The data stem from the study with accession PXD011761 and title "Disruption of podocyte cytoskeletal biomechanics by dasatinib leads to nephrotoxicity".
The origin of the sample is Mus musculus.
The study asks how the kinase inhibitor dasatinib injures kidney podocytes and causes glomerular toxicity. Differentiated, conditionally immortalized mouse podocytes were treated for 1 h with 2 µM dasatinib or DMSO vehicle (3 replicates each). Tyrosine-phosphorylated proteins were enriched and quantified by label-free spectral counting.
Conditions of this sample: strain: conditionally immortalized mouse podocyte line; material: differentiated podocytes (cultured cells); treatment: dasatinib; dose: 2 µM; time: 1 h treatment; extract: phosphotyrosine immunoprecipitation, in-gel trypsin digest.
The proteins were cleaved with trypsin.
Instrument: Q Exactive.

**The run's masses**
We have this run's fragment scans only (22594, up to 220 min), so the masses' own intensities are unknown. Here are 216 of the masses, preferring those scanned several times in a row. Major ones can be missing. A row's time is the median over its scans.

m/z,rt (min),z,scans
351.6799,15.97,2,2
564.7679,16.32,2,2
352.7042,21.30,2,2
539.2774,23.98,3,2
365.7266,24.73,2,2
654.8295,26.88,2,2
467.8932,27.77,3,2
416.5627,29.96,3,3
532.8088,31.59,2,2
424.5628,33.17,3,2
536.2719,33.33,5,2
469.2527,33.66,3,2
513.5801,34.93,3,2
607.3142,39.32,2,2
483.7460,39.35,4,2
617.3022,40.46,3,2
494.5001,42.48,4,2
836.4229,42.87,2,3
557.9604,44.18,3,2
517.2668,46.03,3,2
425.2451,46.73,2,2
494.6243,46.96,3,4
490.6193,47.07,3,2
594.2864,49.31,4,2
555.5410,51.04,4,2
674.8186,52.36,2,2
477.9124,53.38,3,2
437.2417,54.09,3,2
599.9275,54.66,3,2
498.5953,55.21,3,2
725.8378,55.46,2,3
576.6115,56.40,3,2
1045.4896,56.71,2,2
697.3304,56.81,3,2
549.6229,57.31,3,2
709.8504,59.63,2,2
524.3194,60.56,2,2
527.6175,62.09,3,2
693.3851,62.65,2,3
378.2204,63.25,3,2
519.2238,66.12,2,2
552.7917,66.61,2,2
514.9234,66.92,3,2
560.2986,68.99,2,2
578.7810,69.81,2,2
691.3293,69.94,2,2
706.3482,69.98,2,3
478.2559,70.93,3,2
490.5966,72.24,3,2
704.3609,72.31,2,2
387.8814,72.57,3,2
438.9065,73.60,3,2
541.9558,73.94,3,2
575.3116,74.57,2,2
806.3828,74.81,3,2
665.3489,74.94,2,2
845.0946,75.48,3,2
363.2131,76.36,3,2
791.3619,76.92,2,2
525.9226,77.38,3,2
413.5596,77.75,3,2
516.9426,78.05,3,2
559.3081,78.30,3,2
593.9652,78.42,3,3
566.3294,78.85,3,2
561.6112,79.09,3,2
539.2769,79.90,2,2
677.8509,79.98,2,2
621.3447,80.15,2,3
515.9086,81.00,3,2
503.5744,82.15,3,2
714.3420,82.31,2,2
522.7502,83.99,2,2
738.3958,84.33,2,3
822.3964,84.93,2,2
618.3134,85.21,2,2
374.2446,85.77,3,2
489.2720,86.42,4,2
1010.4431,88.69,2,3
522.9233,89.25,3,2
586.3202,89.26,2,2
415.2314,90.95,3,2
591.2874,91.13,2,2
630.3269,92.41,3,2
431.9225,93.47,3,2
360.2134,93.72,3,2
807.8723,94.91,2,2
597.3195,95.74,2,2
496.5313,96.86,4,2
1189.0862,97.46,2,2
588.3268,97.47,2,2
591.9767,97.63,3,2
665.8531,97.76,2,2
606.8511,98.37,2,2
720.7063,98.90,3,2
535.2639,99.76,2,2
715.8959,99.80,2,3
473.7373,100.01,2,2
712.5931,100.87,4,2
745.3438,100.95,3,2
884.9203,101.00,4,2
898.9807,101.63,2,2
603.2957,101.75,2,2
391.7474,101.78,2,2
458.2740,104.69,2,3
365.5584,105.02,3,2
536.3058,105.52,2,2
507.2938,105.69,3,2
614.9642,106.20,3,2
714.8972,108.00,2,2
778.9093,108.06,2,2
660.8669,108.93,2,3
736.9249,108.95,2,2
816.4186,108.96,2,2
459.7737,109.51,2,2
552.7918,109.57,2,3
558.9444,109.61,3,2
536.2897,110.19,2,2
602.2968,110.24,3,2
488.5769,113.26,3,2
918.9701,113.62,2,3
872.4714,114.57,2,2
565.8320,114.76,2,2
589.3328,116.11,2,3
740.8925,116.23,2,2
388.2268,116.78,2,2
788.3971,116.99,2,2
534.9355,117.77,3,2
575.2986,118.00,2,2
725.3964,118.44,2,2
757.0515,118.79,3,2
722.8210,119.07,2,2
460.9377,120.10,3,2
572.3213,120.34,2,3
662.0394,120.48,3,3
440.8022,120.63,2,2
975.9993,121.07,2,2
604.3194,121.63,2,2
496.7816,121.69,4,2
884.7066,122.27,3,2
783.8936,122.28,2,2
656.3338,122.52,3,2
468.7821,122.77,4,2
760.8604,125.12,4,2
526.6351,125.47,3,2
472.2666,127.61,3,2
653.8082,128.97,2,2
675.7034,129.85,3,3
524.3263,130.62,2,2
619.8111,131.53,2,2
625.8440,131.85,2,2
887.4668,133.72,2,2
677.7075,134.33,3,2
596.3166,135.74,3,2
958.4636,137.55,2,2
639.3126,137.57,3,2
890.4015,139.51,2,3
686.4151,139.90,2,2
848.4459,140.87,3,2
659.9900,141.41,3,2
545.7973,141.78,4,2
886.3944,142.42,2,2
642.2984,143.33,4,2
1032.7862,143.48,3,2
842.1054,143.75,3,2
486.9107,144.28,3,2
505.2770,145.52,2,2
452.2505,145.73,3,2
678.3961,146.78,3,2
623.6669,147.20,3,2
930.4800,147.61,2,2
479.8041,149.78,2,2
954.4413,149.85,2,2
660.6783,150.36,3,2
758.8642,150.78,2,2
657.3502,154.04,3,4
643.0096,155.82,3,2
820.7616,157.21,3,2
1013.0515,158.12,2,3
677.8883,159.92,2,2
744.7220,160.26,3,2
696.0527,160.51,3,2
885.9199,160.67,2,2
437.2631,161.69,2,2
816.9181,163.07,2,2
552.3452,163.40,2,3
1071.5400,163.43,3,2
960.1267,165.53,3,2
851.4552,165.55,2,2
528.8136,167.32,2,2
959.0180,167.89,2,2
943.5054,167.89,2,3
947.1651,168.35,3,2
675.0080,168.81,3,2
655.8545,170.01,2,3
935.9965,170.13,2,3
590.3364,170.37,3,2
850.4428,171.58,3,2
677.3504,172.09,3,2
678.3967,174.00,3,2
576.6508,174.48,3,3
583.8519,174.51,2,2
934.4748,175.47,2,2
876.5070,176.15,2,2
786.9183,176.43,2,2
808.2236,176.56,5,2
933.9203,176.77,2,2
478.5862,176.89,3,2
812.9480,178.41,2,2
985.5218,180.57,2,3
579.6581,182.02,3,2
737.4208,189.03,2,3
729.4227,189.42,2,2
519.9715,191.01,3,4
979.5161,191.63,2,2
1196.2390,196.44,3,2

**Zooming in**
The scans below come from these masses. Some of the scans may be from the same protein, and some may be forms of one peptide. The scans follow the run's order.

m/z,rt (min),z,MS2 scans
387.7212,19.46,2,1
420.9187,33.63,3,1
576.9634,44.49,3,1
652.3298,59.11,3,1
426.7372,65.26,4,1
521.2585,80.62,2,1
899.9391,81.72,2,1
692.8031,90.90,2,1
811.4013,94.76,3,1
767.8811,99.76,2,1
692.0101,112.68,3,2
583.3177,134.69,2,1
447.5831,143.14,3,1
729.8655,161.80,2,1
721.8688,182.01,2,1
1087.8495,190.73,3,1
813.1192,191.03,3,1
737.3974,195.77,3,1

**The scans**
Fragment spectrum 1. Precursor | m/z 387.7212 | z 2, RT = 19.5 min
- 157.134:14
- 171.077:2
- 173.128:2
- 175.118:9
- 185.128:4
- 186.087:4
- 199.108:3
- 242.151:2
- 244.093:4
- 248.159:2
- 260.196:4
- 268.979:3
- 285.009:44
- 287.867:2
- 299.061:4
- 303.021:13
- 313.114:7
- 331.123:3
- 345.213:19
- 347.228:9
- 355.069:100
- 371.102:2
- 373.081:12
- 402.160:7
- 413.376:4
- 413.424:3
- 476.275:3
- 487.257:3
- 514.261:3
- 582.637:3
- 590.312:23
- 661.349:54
Fragment ions:
* 260.196 = y2 +LK
* 347.228 = y3 +S
* 476.275 = y4 +E
* 590.312 = y5 +N
* 661.349 = y6 +A
* 185.128 = b2 +IA
* 157.134 = a2
* 313.114 = int. NES-H2O
* 331.123 = int. NES
* 402.160 = int. ANES
Top hit: IANESLK
Estimated confidence: 99%
Not ruled out: none

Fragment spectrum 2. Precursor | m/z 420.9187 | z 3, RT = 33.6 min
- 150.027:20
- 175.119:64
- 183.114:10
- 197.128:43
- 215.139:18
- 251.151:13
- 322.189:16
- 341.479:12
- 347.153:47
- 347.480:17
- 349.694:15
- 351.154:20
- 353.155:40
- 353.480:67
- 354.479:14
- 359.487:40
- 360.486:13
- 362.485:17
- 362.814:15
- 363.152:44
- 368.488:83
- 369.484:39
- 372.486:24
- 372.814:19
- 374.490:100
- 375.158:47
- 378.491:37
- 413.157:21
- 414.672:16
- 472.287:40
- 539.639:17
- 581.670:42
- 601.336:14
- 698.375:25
Fragment ions:
* 175.119 = y1 +R
* 472.287 = y4 +SLP
* 601.336 = y5 +E
* 698.375 = y6 +P
* 349.694 = y6++
* 183.114 = b2-NH3
Top hit: KALHIPESLPR
Estimated confidence: 90%
Not ruled out: none

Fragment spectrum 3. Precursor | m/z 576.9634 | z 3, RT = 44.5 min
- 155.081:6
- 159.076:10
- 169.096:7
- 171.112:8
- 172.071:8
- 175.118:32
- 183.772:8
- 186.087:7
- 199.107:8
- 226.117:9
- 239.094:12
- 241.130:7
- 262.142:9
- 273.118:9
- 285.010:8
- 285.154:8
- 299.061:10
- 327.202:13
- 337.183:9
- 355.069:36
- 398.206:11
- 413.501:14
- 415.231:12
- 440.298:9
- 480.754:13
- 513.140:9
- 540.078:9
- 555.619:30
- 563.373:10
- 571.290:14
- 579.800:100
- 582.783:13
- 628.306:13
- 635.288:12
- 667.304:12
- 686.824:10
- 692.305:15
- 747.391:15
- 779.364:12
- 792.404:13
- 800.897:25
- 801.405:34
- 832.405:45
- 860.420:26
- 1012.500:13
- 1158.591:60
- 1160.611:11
Fragment ions:
* 262.142 = y2 +DK
* 832.405 = y8
* 480.754 = y9++ +K
* 1158.591 = y11 +PT
* 579.800 = y11++
* 800.897 = y16++
* 186.087 = b3 +GAG
* 571.290 = b7
* 792.404 = y16-NH3++
* 273.118 = int. GTN
* 285.154 = int. NGL
* 327.202 = int. PTK
* 801.405 = y16++ M+1
Top hit: GAGTNGLPTKGPTEVSDK
Estimated confidence: 90%
Not ruled out: none

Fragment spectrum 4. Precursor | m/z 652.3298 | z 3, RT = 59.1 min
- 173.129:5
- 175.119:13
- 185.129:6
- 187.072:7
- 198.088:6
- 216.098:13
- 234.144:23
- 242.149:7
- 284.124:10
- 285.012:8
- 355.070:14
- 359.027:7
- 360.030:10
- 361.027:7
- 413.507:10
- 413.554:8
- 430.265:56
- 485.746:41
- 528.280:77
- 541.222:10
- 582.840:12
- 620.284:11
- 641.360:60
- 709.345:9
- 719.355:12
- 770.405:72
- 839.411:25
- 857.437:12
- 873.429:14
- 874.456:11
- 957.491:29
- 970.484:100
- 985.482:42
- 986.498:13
Fragment ions:
* 234.144 = y2 +SK
* 430.265 = y4 +PV
* 873.429 = y8
* 970.484 = y9 +P
* 485.746 = y9++
* 528.280 = b4
* 641.360 = b5 +I
* 770.405 = b6 +E
* 857.437 = b7 +S
* 187.072 = int. GE
* 198.088 = int. SQ-H2O
* 216.098 = int. SQ
* 284.124 = int. PGE
* 541.222 = int. PGEEQ
Top hit: RELEIESQPGEEQPVSK
Estimated confidence: 99%
Not ruled out: none

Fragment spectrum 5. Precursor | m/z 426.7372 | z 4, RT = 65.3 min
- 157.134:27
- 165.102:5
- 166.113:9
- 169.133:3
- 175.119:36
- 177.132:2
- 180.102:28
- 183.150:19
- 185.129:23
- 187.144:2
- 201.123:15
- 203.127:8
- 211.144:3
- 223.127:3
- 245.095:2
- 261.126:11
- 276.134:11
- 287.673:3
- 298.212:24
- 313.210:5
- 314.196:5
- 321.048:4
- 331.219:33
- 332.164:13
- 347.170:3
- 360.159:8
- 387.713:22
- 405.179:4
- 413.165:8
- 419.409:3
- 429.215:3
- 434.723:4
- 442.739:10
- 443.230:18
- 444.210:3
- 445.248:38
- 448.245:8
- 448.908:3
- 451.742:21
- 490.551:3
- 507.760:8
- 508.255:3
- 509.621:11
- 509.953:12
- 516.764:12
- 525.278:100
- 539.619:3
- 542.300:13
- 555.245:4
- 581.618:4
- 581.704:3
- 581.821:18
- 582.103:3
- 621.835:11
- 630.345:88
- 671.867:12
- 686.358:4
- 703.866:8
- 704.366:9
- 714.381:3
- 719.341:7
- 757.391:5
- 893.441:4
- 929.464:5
Fragment ions:
* 175.119 = y1 +R
* 331.219 = y2 +R
* 166.113 = y2++
* 287.673 = y4++ +KD
* 387.713 = y6++ +AE
* 451.742 = y7++ +Q
* 525.278 = y8++ +F
* 581.821 = y9++ +L
* 630.345 = y10++ +P
* 703.866 = y11++ +M(+15.99)
* 185.129 = b2 +IA
* 298.212 = b3 +L
* 445.248 = b4 +M(+15.99)
* 542.300 = b5 +P
* 313.210 = y2-H2O
* 314.196 = y2-NH3
* 429.215 = y3-NH3
* 686.358 = y5-NH3
* 757.391 = y6-NH3
* 442.739 = y7-H2O++
* 443.230 = y7-NH3++
* 516.764 = y8-NH3++
* 621.835 = y10-NH3++
* 671.867 = y11-CH4SO++
* 157.134 = a2
* 183.150 = int. PL-CO
* 211.144 = int. PL
* 245.095 = int. M(+15.99)P
* 261.126 = int. LM(+15.99)
* 276.134 = int. FQ
* 332.164 = int. ALM(+15.99)
* 347.170 = int. FQA
* 444.210 = int. AEKD
* 704.366 = y11++ M+1
Top hit: IALM(+15.99)PLFQAEKDRR
Estimated confidence: 99%
Not ruled out: none

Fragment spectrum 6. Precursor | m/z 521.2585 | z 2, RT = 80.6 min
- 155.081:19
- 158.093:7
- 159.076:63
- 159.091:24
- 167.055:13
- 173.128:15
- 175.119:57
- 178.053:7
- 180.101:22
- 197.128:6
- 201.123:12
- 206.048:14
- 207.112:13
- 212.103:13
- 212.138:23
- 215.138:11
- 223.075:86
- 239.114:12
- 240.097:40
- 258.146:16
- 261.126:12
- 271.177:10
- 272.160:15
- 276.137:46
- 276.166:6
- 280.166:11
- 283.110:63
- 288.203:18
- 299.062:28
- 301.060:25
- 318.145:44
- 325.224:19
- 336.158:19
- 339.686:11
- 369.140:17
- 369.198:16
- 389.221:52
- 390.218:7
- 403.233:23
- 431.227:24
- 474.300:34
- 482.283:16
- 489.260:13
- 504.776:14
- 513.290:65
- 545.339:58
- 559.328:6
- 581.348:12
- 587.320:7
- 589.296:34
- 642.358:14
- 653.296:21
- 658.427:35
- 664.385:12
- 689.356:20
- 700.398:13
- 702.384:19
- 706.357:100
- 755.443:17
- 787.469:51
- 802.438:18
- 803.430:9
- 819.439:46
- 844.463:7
Fragment ions:
* 223.075 = y2 +M(+15.99)G
* 336.158 = y3 +L
* 653.296 = y6 +PGY
* 276.137 = b2 +M(+15.99)K
* 389.221 = b3 +L
* 706.357 = b6 +PGY
* 819.439 = b7 +L
* 159.076 = y2-CH4SO
* 272.160 = y3-CH4SO
* 318.145 = y3-H2O
* 589.296 = y6-CH4SO
* 702.384 = y7-CH4SO
* 212.138 = b2-CH4SO
* 325.224 = b3-CH4SO
* 642.358 = b6-CH4SO
* 755.443 = b7-CH4SO
* 489.260 = parent-CH4SO++
* 431.227 = int. LPGY
Top hit: M(+15.99)KLPGYLM(+15.99)G
Estimated confidence: 99%
Not ruled out: none

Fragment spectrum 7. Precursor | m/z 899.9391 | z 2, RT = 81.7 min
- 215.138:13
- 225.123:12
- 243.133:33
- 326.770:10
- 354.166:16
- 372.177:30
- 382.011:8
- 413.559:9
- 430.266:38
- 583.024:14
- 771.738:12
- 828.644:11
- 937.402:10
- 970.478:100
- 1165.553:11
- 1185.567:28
Against scan 4, the neutral mass is about 156.10 Da lighter. Recurring here: scan 4's y4 and y9. Shifted by that mass: that scan's b4 to 372.177 (b3 here).
Fragment ions:
* 430.266 = y4
* 970.478 = y9
* 1185.567 = y11 +SQ
* 243.133 = b2 +EL
* 372.177 = b3 +E
* 225.123 = b2-H2O
* 354.166 = b3-H2O
* 215.138 = a2
Top hit: ELEIESQPGEEQPVSK
Estimated confidence: 90%
Not ruled out: none

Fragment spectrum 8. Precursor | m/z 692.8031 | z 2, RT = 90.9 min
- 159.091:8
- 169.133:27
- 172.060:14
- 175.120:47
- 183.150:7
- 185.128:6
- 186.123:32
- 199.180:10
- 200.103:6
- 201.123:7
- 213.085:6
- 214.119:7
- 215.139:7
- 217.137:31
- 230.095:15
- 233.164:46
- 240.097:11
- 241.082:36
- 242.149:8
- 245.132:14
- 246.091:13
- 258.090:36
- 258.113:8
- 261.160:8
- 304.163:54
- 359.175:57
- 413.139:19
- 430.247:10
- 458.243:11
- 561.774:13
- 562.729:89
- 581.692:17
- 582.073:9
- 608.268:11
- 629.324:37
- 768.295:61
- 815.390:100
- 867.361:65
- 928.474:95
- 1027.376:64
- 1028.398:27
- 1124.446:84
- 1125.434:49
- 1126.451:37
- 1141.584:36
Fragment ions:
* 175.120 = y1 +R
* 608.268 = y4 +C(+57.02)C(+57.02)L
* 768.295 = y5 +C(+57.02)
* 867.361 = y6 +V
* 1027.376 = y7 +C(+57.02)
* 1124.446 = y8 +P
* 562.729 = y8++
* 261.160 = b2 +FL
* 233.164 = a2
Top hit: FLPC(+57.02)VC(+57.02)C(+57.02)C(+57.02)LR
Estimated confidence: 99%
Not ruled out: none
Likely also present: IMNVIGEPIDER, 2+, precursor 693.36. Ions: b2 245.132, y2 304.163, b3 359.175, b4 458.243, y5 629.324, y7 815.390, y8 928.474, y10 1141.584

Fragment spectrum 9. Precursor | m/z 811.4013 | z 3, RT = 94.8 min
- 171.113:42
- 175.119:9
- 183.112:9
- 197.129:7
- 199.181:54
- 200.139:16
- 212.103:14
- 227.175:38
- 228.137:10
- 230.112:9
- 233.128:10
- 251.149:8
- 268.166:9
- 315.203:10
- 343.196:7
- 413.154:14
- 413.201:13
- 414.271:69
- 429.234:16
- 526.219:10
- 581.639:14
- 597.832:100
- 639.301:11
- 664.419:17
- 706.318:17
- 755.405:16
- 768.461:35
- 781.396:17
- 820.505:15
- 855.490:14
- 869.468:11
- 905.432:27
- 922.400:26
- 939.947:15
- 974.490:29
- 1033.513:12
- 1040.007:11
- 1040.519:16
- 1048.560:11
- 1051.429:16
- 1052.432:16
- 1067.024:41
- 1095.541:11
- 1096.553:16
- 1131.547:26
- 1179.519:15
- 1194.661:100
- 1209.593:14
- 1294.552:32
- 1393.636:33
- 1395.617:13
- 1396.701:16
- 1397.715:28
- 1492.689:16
Fragment ions:
* 175.119 = y1 +R
* 706.318 = y5
* 922.400 = y7 +TD
* 1051.429 = y8 +E
* 526.219 = y8++
* 1179.519 = y9 +K
* 1294.552 = y10 +D
* 1393.636 = y11 +V
* 1492.689 = y12 +V
* 974.490 = y16++
* 1067.024 = y18++ +GQ
* 1131.547 = y19++ +E
* 171.113 = b2 +AV
* 1040.519 = b19-H2O++
* 343.196 = int. TQL
* 1052.432 = y8 M+1
Top hit: AVEGQTQLLVVDKETDEELC(+57.02)R
Estimated confidence: 99%
Not ruled out: none

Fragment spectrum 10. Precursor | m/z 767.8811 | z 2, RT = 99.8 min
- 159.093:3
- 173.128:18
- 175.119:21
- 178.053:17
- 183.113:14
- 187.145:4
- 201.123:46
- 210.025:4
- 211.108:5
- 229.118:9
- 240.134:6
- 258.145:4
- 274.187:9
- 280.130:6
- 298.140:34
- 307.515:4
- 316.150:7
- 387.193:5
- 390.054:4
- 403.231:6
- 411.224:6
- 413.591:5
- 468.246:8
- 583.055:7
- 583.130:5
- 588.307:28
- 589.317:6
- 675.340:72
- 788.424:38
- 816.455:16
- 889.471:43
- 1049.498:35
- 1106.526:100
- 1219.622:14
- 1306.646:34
Fragment ions:
* 175.119 = y1 +R
* 274.187 = y2 +V
* 403.231 = y3 +E
* 588.307 = y5 +GQ
* 675.340 = y6 +S
* 788.424 = y7 +L
* 889.471 = y8 +T
* 1049.498 = y9 +C(+57.02)
* 1106.526 = y10 +G
* 1219.622 = y11 +L
* 1306.646 = y12 +S
* 229.118 = b2 +EV
* 316.150 = b3 +S
* 211.108 = b2-H2O
* 298.140 = b3-H2O
* 411.224 = b4-H2O
* 468.246 = b5-H2O
* 201.123 = a2
* 240.134 = int. SLG-H2O
* 258.145 = int. SLG
Top hit: EVSLGC(+57.02)TLSGQEVR
Estimated confidence: 99%
Not ruled out: none

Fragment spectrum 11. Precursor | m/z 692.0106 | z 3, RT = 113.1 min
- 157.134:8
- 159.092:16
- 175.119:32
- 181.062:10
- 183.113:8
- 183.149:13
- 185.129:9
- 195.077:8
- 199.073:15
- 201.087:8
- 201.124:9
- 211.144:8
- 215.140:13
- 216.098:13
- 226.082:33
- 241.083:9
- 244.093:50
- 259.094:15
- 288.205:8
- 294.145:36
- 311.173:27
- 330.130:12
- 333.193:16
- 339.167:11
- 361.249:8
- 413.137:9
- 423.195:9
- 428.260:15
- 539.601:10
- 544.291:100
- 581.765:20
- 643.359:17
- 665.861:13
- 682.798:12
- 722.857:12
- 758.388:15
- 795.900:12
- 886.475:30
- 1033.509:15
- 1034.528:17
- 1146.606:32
Fragment ions:
* 333.193 = y2 +WK
* 544.291 = y4 +PN
* 643.359 = y5 +V
* 758.388 = y6 +D
* 886.475 = y7 +K
* 1033.509 = y8 +M(+15.99)
* 1146.606 = y9 +I
* 665.861 = y11++ +AI
* 244.093 = b2 +EN
* 226.082 = b2-H2O
* 339.167 = b3-H2O
* 216.098 = a2
* 157.134 = int. AI-CO
* 185.129 = int. AI
* 201.087 = int. EA
* 241.083 = int. EE-H2O
* 259.094 = int. EE
* 311.173 = int. VPN
* 330.130 = int. EEA
* 159.092 = immonium W
Top hit: ENLEEEAIIM(+15.99)KDVPNWK
Estimated confidence: 99%
Not ruled out: none

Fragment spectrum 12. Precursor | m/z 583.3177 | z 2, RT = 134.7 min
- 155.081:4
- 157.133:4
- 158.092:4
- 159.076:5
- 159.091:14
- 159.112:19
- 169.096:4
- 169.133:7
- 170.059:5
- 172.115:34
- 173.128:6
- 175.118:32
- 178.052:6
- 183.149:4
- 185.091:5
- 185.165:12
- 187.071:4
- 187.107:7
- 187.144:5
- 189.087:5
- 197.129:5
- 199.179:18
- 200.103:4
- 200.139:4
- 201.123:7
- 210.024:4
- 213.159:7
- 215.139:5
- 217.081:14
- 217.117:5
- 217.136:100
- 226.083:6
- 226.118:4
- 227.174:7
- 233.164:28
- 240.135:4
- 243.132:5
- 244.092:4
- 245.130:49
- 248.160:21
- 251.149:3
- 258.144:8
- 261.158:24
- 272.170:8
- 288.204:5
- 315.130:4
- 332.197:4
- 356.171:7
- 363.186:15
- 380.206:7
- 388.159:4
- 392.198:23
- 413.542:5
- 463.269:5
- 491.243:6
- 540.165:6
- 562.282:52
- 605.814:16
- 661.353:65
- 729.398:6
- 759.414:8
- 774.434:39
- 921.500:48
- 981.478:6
Fragment ions:
* 248.160 = y2 +TK
* 363.186 = y3 +D
* 491.243 = y4 +Q
* 562.282 = y5 +A
* 661.353 = y6 +V
* 774.434 = y7 +L
* 921.500 = y8 +F
* 245.130 = b2 +ML
* 392.198 = b3 +F
* 217.136 = a2
* 185.165 = int. LV-CO
* 189.087 = int. DT-CO
* 200.103 = int. AQ
* 213.159 = int. LV
* 217.081 = int. DT
* 233.164 = int. LF-CO
* 244.092 = int. QD
* 261.158 = int. LF
* 315.130 = int. AQD
Top hit: MLFLVAQDTK
Estimated confidence: 99%
Not ruled out: none

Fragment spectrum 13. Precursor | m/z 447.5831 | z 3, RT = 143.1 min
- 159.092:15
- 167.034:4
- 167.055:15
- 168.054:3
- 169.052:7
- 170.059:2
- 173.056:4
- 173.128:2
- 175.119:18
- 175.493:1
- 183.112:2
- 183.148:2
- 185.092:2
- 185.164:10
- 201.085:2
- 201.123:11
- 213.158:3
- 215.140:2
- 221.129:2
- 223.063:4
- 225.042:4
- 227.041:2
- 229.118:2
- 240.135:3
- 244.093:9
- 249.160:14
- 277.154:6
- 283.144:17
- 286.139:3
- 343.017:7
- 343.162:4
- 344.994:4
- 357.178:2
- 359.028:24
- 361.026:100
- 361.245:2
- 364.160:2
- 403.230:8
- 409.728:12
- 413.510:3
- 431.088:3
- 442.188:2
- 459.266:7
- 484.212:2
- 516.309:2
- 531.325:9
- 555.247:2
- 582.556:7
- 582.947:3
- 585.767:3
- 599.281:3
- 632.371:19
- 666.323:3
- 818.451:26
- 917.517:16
Fragment ions:
* 175.119 = y1 +R
* 403.230 = y3 +LD
* 531.325 = y4 +K
* 632.371 = y5 +T
* 818.451 = y6 +W
* 409.728 = y6++
* 917.517 = y7 +V
* 459.266 = y7++
* 283.144 = a2
* 159.092 = immonium W
Top hit: FYIVWTKLDR
Estimated confidence: 99%
Not ruled out: none

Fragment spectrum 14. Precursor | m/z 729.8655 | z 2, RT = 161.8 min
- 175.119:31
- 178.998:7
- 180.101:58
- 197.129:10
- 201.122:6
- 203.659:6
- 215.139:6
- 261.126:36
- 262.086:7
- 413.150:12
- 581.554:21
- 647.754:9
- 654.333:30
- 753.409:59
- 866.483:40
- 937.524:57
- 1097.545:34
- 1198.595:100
Fragment ions:
* 175.119 = y1 +R
* 654.333 = y5
* 753.409 = y6 +V
* 866.483 = y7 +I
* 937.524 = y8 +A
* 1097.545 = y9 +C(+57.02)
* 1198.595 = y10 +T
* 261.126 = b2 +LM(+15.99)
* 197.129 = b2-CH4SO
* 262.086 = int. TC(+57.02)
Top hit: LM(+15.99)TC(+57.02)AIVNAFFR
Estimated confidence: 99%
Not ruled out: none

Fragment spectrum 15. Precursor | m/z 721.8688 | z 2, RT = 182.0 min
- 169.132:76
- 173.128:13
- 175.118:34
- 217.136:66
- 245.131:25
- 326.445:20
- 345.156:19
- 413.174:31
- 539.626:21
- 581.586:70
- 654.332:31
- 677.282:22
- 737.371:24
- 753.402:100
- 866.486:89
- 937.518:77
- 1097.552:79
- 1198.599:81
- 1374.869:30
Compared with scan 14, this peptide measures about 15.99 Da lighter. Recurring here: scan 14's y1, y5, y6, y7, y8, y9 and y10. Moved by the same mass: that scan's b2 to 245.131.
Fragment ions:
* 175.118 = y1 +R
* 654.332 = y5
* 753.402 = y6 +V
* 866.486 = y7 +I
* 937.518 = y8 +A
* 1097.552 = y9 +C(+57.02)
* 1198.599 = y10 +T
* 245.131 = b2 +LM
* 217.136 = a2
* 345.156 = int. C(+57.02)AI
Top hit: LMTC(+57.02)AIVNAFFR
Estimated confidence: 99%
Not ruled out: none

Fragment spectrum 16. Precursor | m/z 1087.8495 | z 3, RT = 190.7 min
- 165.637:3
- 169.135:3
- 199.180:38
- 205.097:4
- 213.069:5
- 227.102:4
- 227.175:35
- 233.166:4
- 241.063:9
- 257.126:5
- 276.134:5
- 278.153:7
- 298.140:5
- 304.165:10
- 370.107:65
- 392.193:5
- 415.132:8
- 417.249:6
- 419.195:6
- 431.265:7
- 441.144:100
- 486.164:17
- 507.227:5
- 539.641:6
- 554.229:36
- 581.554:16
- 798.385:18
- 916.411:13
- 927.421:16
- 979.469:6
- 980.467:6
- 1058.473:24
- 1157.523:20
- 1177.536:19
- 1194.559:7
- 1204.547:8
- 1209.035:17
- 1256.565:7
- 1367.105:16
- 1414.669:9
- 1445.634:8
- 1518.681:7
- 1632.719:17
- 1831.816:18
Fragment ions:
* 278.153 = y2 +MK
* 392.193 = y3 +N
* 507.227 = y4 +D
* 798.385 = y6 +YK
* 927.421 = y7 +E
* 1058.473 = y8 +M
* 1157.523 = y9 +V
* 1414.669 = y12 +GTV
* 1632.719 = y14 +SM
* 1831.816 = y16 +AQ
* 916.411 = y16++
* 227.175 = b2 +LI
* 431.265 = b4 +FG
* 199.180 = a2
* 304.165 = int. FGV
* 417.249 = int. IFGV
* 419.195 = int. FGVD
Top hit: LIFGVDDESVQQVAQSMGTVVMEYKDNMK
Estimated confidence: 90%
Not ruled out: none

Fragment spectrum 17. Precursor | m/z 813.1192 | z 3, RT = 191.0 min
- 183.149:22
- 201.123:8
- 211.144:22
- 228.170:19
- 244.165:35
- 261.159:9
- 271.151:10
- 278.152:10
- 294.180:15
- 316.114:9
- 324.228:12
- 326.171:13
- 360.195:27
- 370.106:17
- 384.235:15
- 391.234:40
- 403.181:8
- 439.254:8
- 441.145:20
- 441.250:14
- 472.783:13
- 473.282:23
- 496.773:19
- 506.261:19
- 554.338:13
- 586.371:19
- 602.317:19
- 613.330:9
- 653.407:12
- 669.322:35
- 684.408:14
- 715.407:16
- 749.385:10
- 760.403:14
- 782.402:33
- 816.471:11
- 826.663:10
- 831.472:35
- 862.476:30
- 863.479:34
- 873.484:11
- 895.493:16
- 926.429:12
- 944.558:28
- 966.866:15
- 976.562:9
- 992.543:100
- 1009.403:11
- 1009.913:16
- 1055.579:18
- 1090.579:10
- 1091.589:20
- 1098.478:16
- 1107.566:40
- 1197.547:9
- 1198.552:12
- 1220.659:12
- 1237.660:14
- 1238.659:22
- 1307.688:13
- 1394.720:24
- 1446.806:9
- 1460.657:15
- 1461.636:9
Fragment ions:
* 244.165 = y2 +PK
* 506.261 = y4 +DF
* 669.322 = y5 +Y
* 782.402 = y6 +L
* 895.493 = y7 +L
* 992.543 = y8 +P
* 496.773 = y8++
* 1107.566 = y9 +D
* 1220.659 = y10 +L
* 1307.688 = y11 +S
* 1394.720 = y12 +S
* 228.170 = b2 +VK
* 391.234 = b3 +Y
* 684.408 = b6 +PPV
* 831.472 = b7 +F
* 944.558 = b8 +L
* 472.783 = b8++
* 602.317 = y10-NH3++
* 211.144 = b2-NH3
* 201.123 = int. SL
* 261.159 = int. FL
* 294.180 = int. PPV
* 324.228 = int. PLL
* 326.171 = int. LDP
* 403.181 = int. SSLD
* 439.254 = int. LDPL
* 441.250 = int. PPVF
* 749.385 = int. PLLYDF
Top hit: VKYPPVFLVSSLDPLLYDFPK
Estimated confidence: 99%
Not ruled out: none

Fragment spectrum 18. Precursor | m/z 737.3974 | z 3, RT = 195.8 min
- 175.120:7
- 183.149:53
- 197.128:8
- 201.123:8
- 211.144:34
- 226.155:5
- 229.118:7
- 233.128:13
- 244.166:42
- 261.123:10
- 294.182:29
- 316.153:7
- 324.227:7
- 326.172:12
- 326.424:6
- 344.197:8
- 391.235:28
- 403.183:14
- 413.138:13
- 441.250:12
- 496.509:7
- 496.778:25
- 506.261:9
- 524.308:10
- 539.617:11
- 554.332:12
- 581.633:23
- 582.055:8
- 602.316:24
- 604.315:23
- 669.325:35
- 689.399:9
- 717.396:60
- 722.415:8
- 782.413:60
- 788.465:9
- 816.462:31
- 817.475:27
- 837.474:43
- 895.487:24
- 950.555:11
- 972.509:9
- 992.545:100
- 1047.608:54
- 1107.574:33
Against scan 17, the neutral mass is about 227.17 Da lighter. Shared peaks include that scan's y2, y4, y5, y6, y7, y8, y8++ and y9. Moved by the same mass: scan 17's b7 to 604.315 (b5 here), b8 to 717.396 (b6 here).
Fragment ions:
* 244.166 = y2 +PK
* 391.235 = y3 +F
* 506.261 = y4 +D
* 669.325 = y5 +Y
* 782.413 = y6 +L
* 895.487 = y7 +L
* 992.545 = y8 +P
* 496.778 = y8++
* 1107.574 = y9 +D
* 261.123 = b2 +YP
* 604.315 = b5 +PVF
* 717.396 = b6 +L
* 816.462 = b7 +V
* 226.155 = y2-H2O
* 602.316 = y10-NH3++
* 972.509 = b9-H2O
* 233.128 = a2
* 689.399 = a6
* 183.149 = int. PL-CO
* 197.128 = int. PV
* 201.123 = int. SL
* 211.144 = int. PL
* 229.118 = int. LD
* 294.182 = int. PPV
* 316.153 = int. SLD
* 324.227 = int. PLL
* 326.172 = int. LDP
* 344.197 = int. PVF
* 403.183 = int. SSLD
* 441.250 = int. PPVF
* 554.332 = int. PPVFL
Top hit: YPPVFLVSSLDPLLYDFPK
Estimated confidence: 99%
Not ruled out: none

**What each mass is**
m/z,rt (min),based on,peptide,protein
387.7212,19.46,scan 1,IANESLK,Irgm1
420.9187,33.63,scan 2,KALHIPESLPR,Ctsa
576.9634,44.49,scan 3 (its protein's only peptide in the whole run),GAGTNGLPTKGPTEVSDK,UPF0729 protein C18orf32 homolog (Q91WE4) (rests on one peptide)
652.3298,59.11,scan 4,RELEIESQPGEEQPVSK,Utp6
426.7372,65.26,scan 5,IALM(+15.99)PLFQAEKDRR,Ndufa13
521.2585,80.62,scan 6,M(+15.99)KLPGYLM(+15.99)G,Ostc
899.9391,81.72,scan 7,ELEIESQPGEEQPVSK,Utp6
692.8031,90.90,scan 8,FLPC(+57.02)VC(+57.02)C(+57.02)C(+57.02)LR,Irgm1
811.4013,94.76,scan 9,AVEGQTQLLVVDKETDEELC(+57.02)R,Nherf2
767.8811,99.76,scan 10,EVSLGC(+57.02)TLSGQEVR,Sntb2
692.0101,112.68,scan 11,ENLEEEAIIM(+15.99)KDVPNWK,Ndufa13
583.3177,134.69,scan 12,MLFLVAQDTK,Irgm1
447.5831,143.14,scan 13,FYIVWTKLDR,Irgm1
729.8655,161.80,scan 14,LM(+15.99)TC(+57.02)AIVNAFFR,Irgm1
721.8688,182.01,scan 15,LMTC(+57.02)AIVNAFFR,Irgm1
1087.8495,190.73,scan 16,LIFGVDDESVQQVAQSMGTVVMEYKDNMK,Irgm1
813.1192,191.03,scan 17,VKYPPVFLVSSLDPLLYDFPK,Irgm1
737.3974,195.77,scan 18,YPPVFLVSSLDPLLYDFPK,Irgm1

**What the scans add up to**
- Scans 1, 8, 12, 13, 14, 15, 16, 17 and 18: 8 peptides of Immunity-related GTPase family M protein 1 (Irgm1, Q60766). These scans cover residues 185-194, 223-243, 283-289, 309-337, 353-364, 368-377 and 384-393 of its 409 residues.
- Scans 4 and 7: 2 peptides of U3 small nucleolar RNA-associated protein 6 homolog (Utp6, Q8VCY6). These scans cover residues 280-296 of its 597 residues.
- Scans 5 and 11: 2 peptides of NADH dehydrogenase [ubiquinone] 1 alpha subcomplex subunit 13 (Ndufa13, Q9ERS2). These scans cover residues 69-82 and 89-105 of its 144 residues.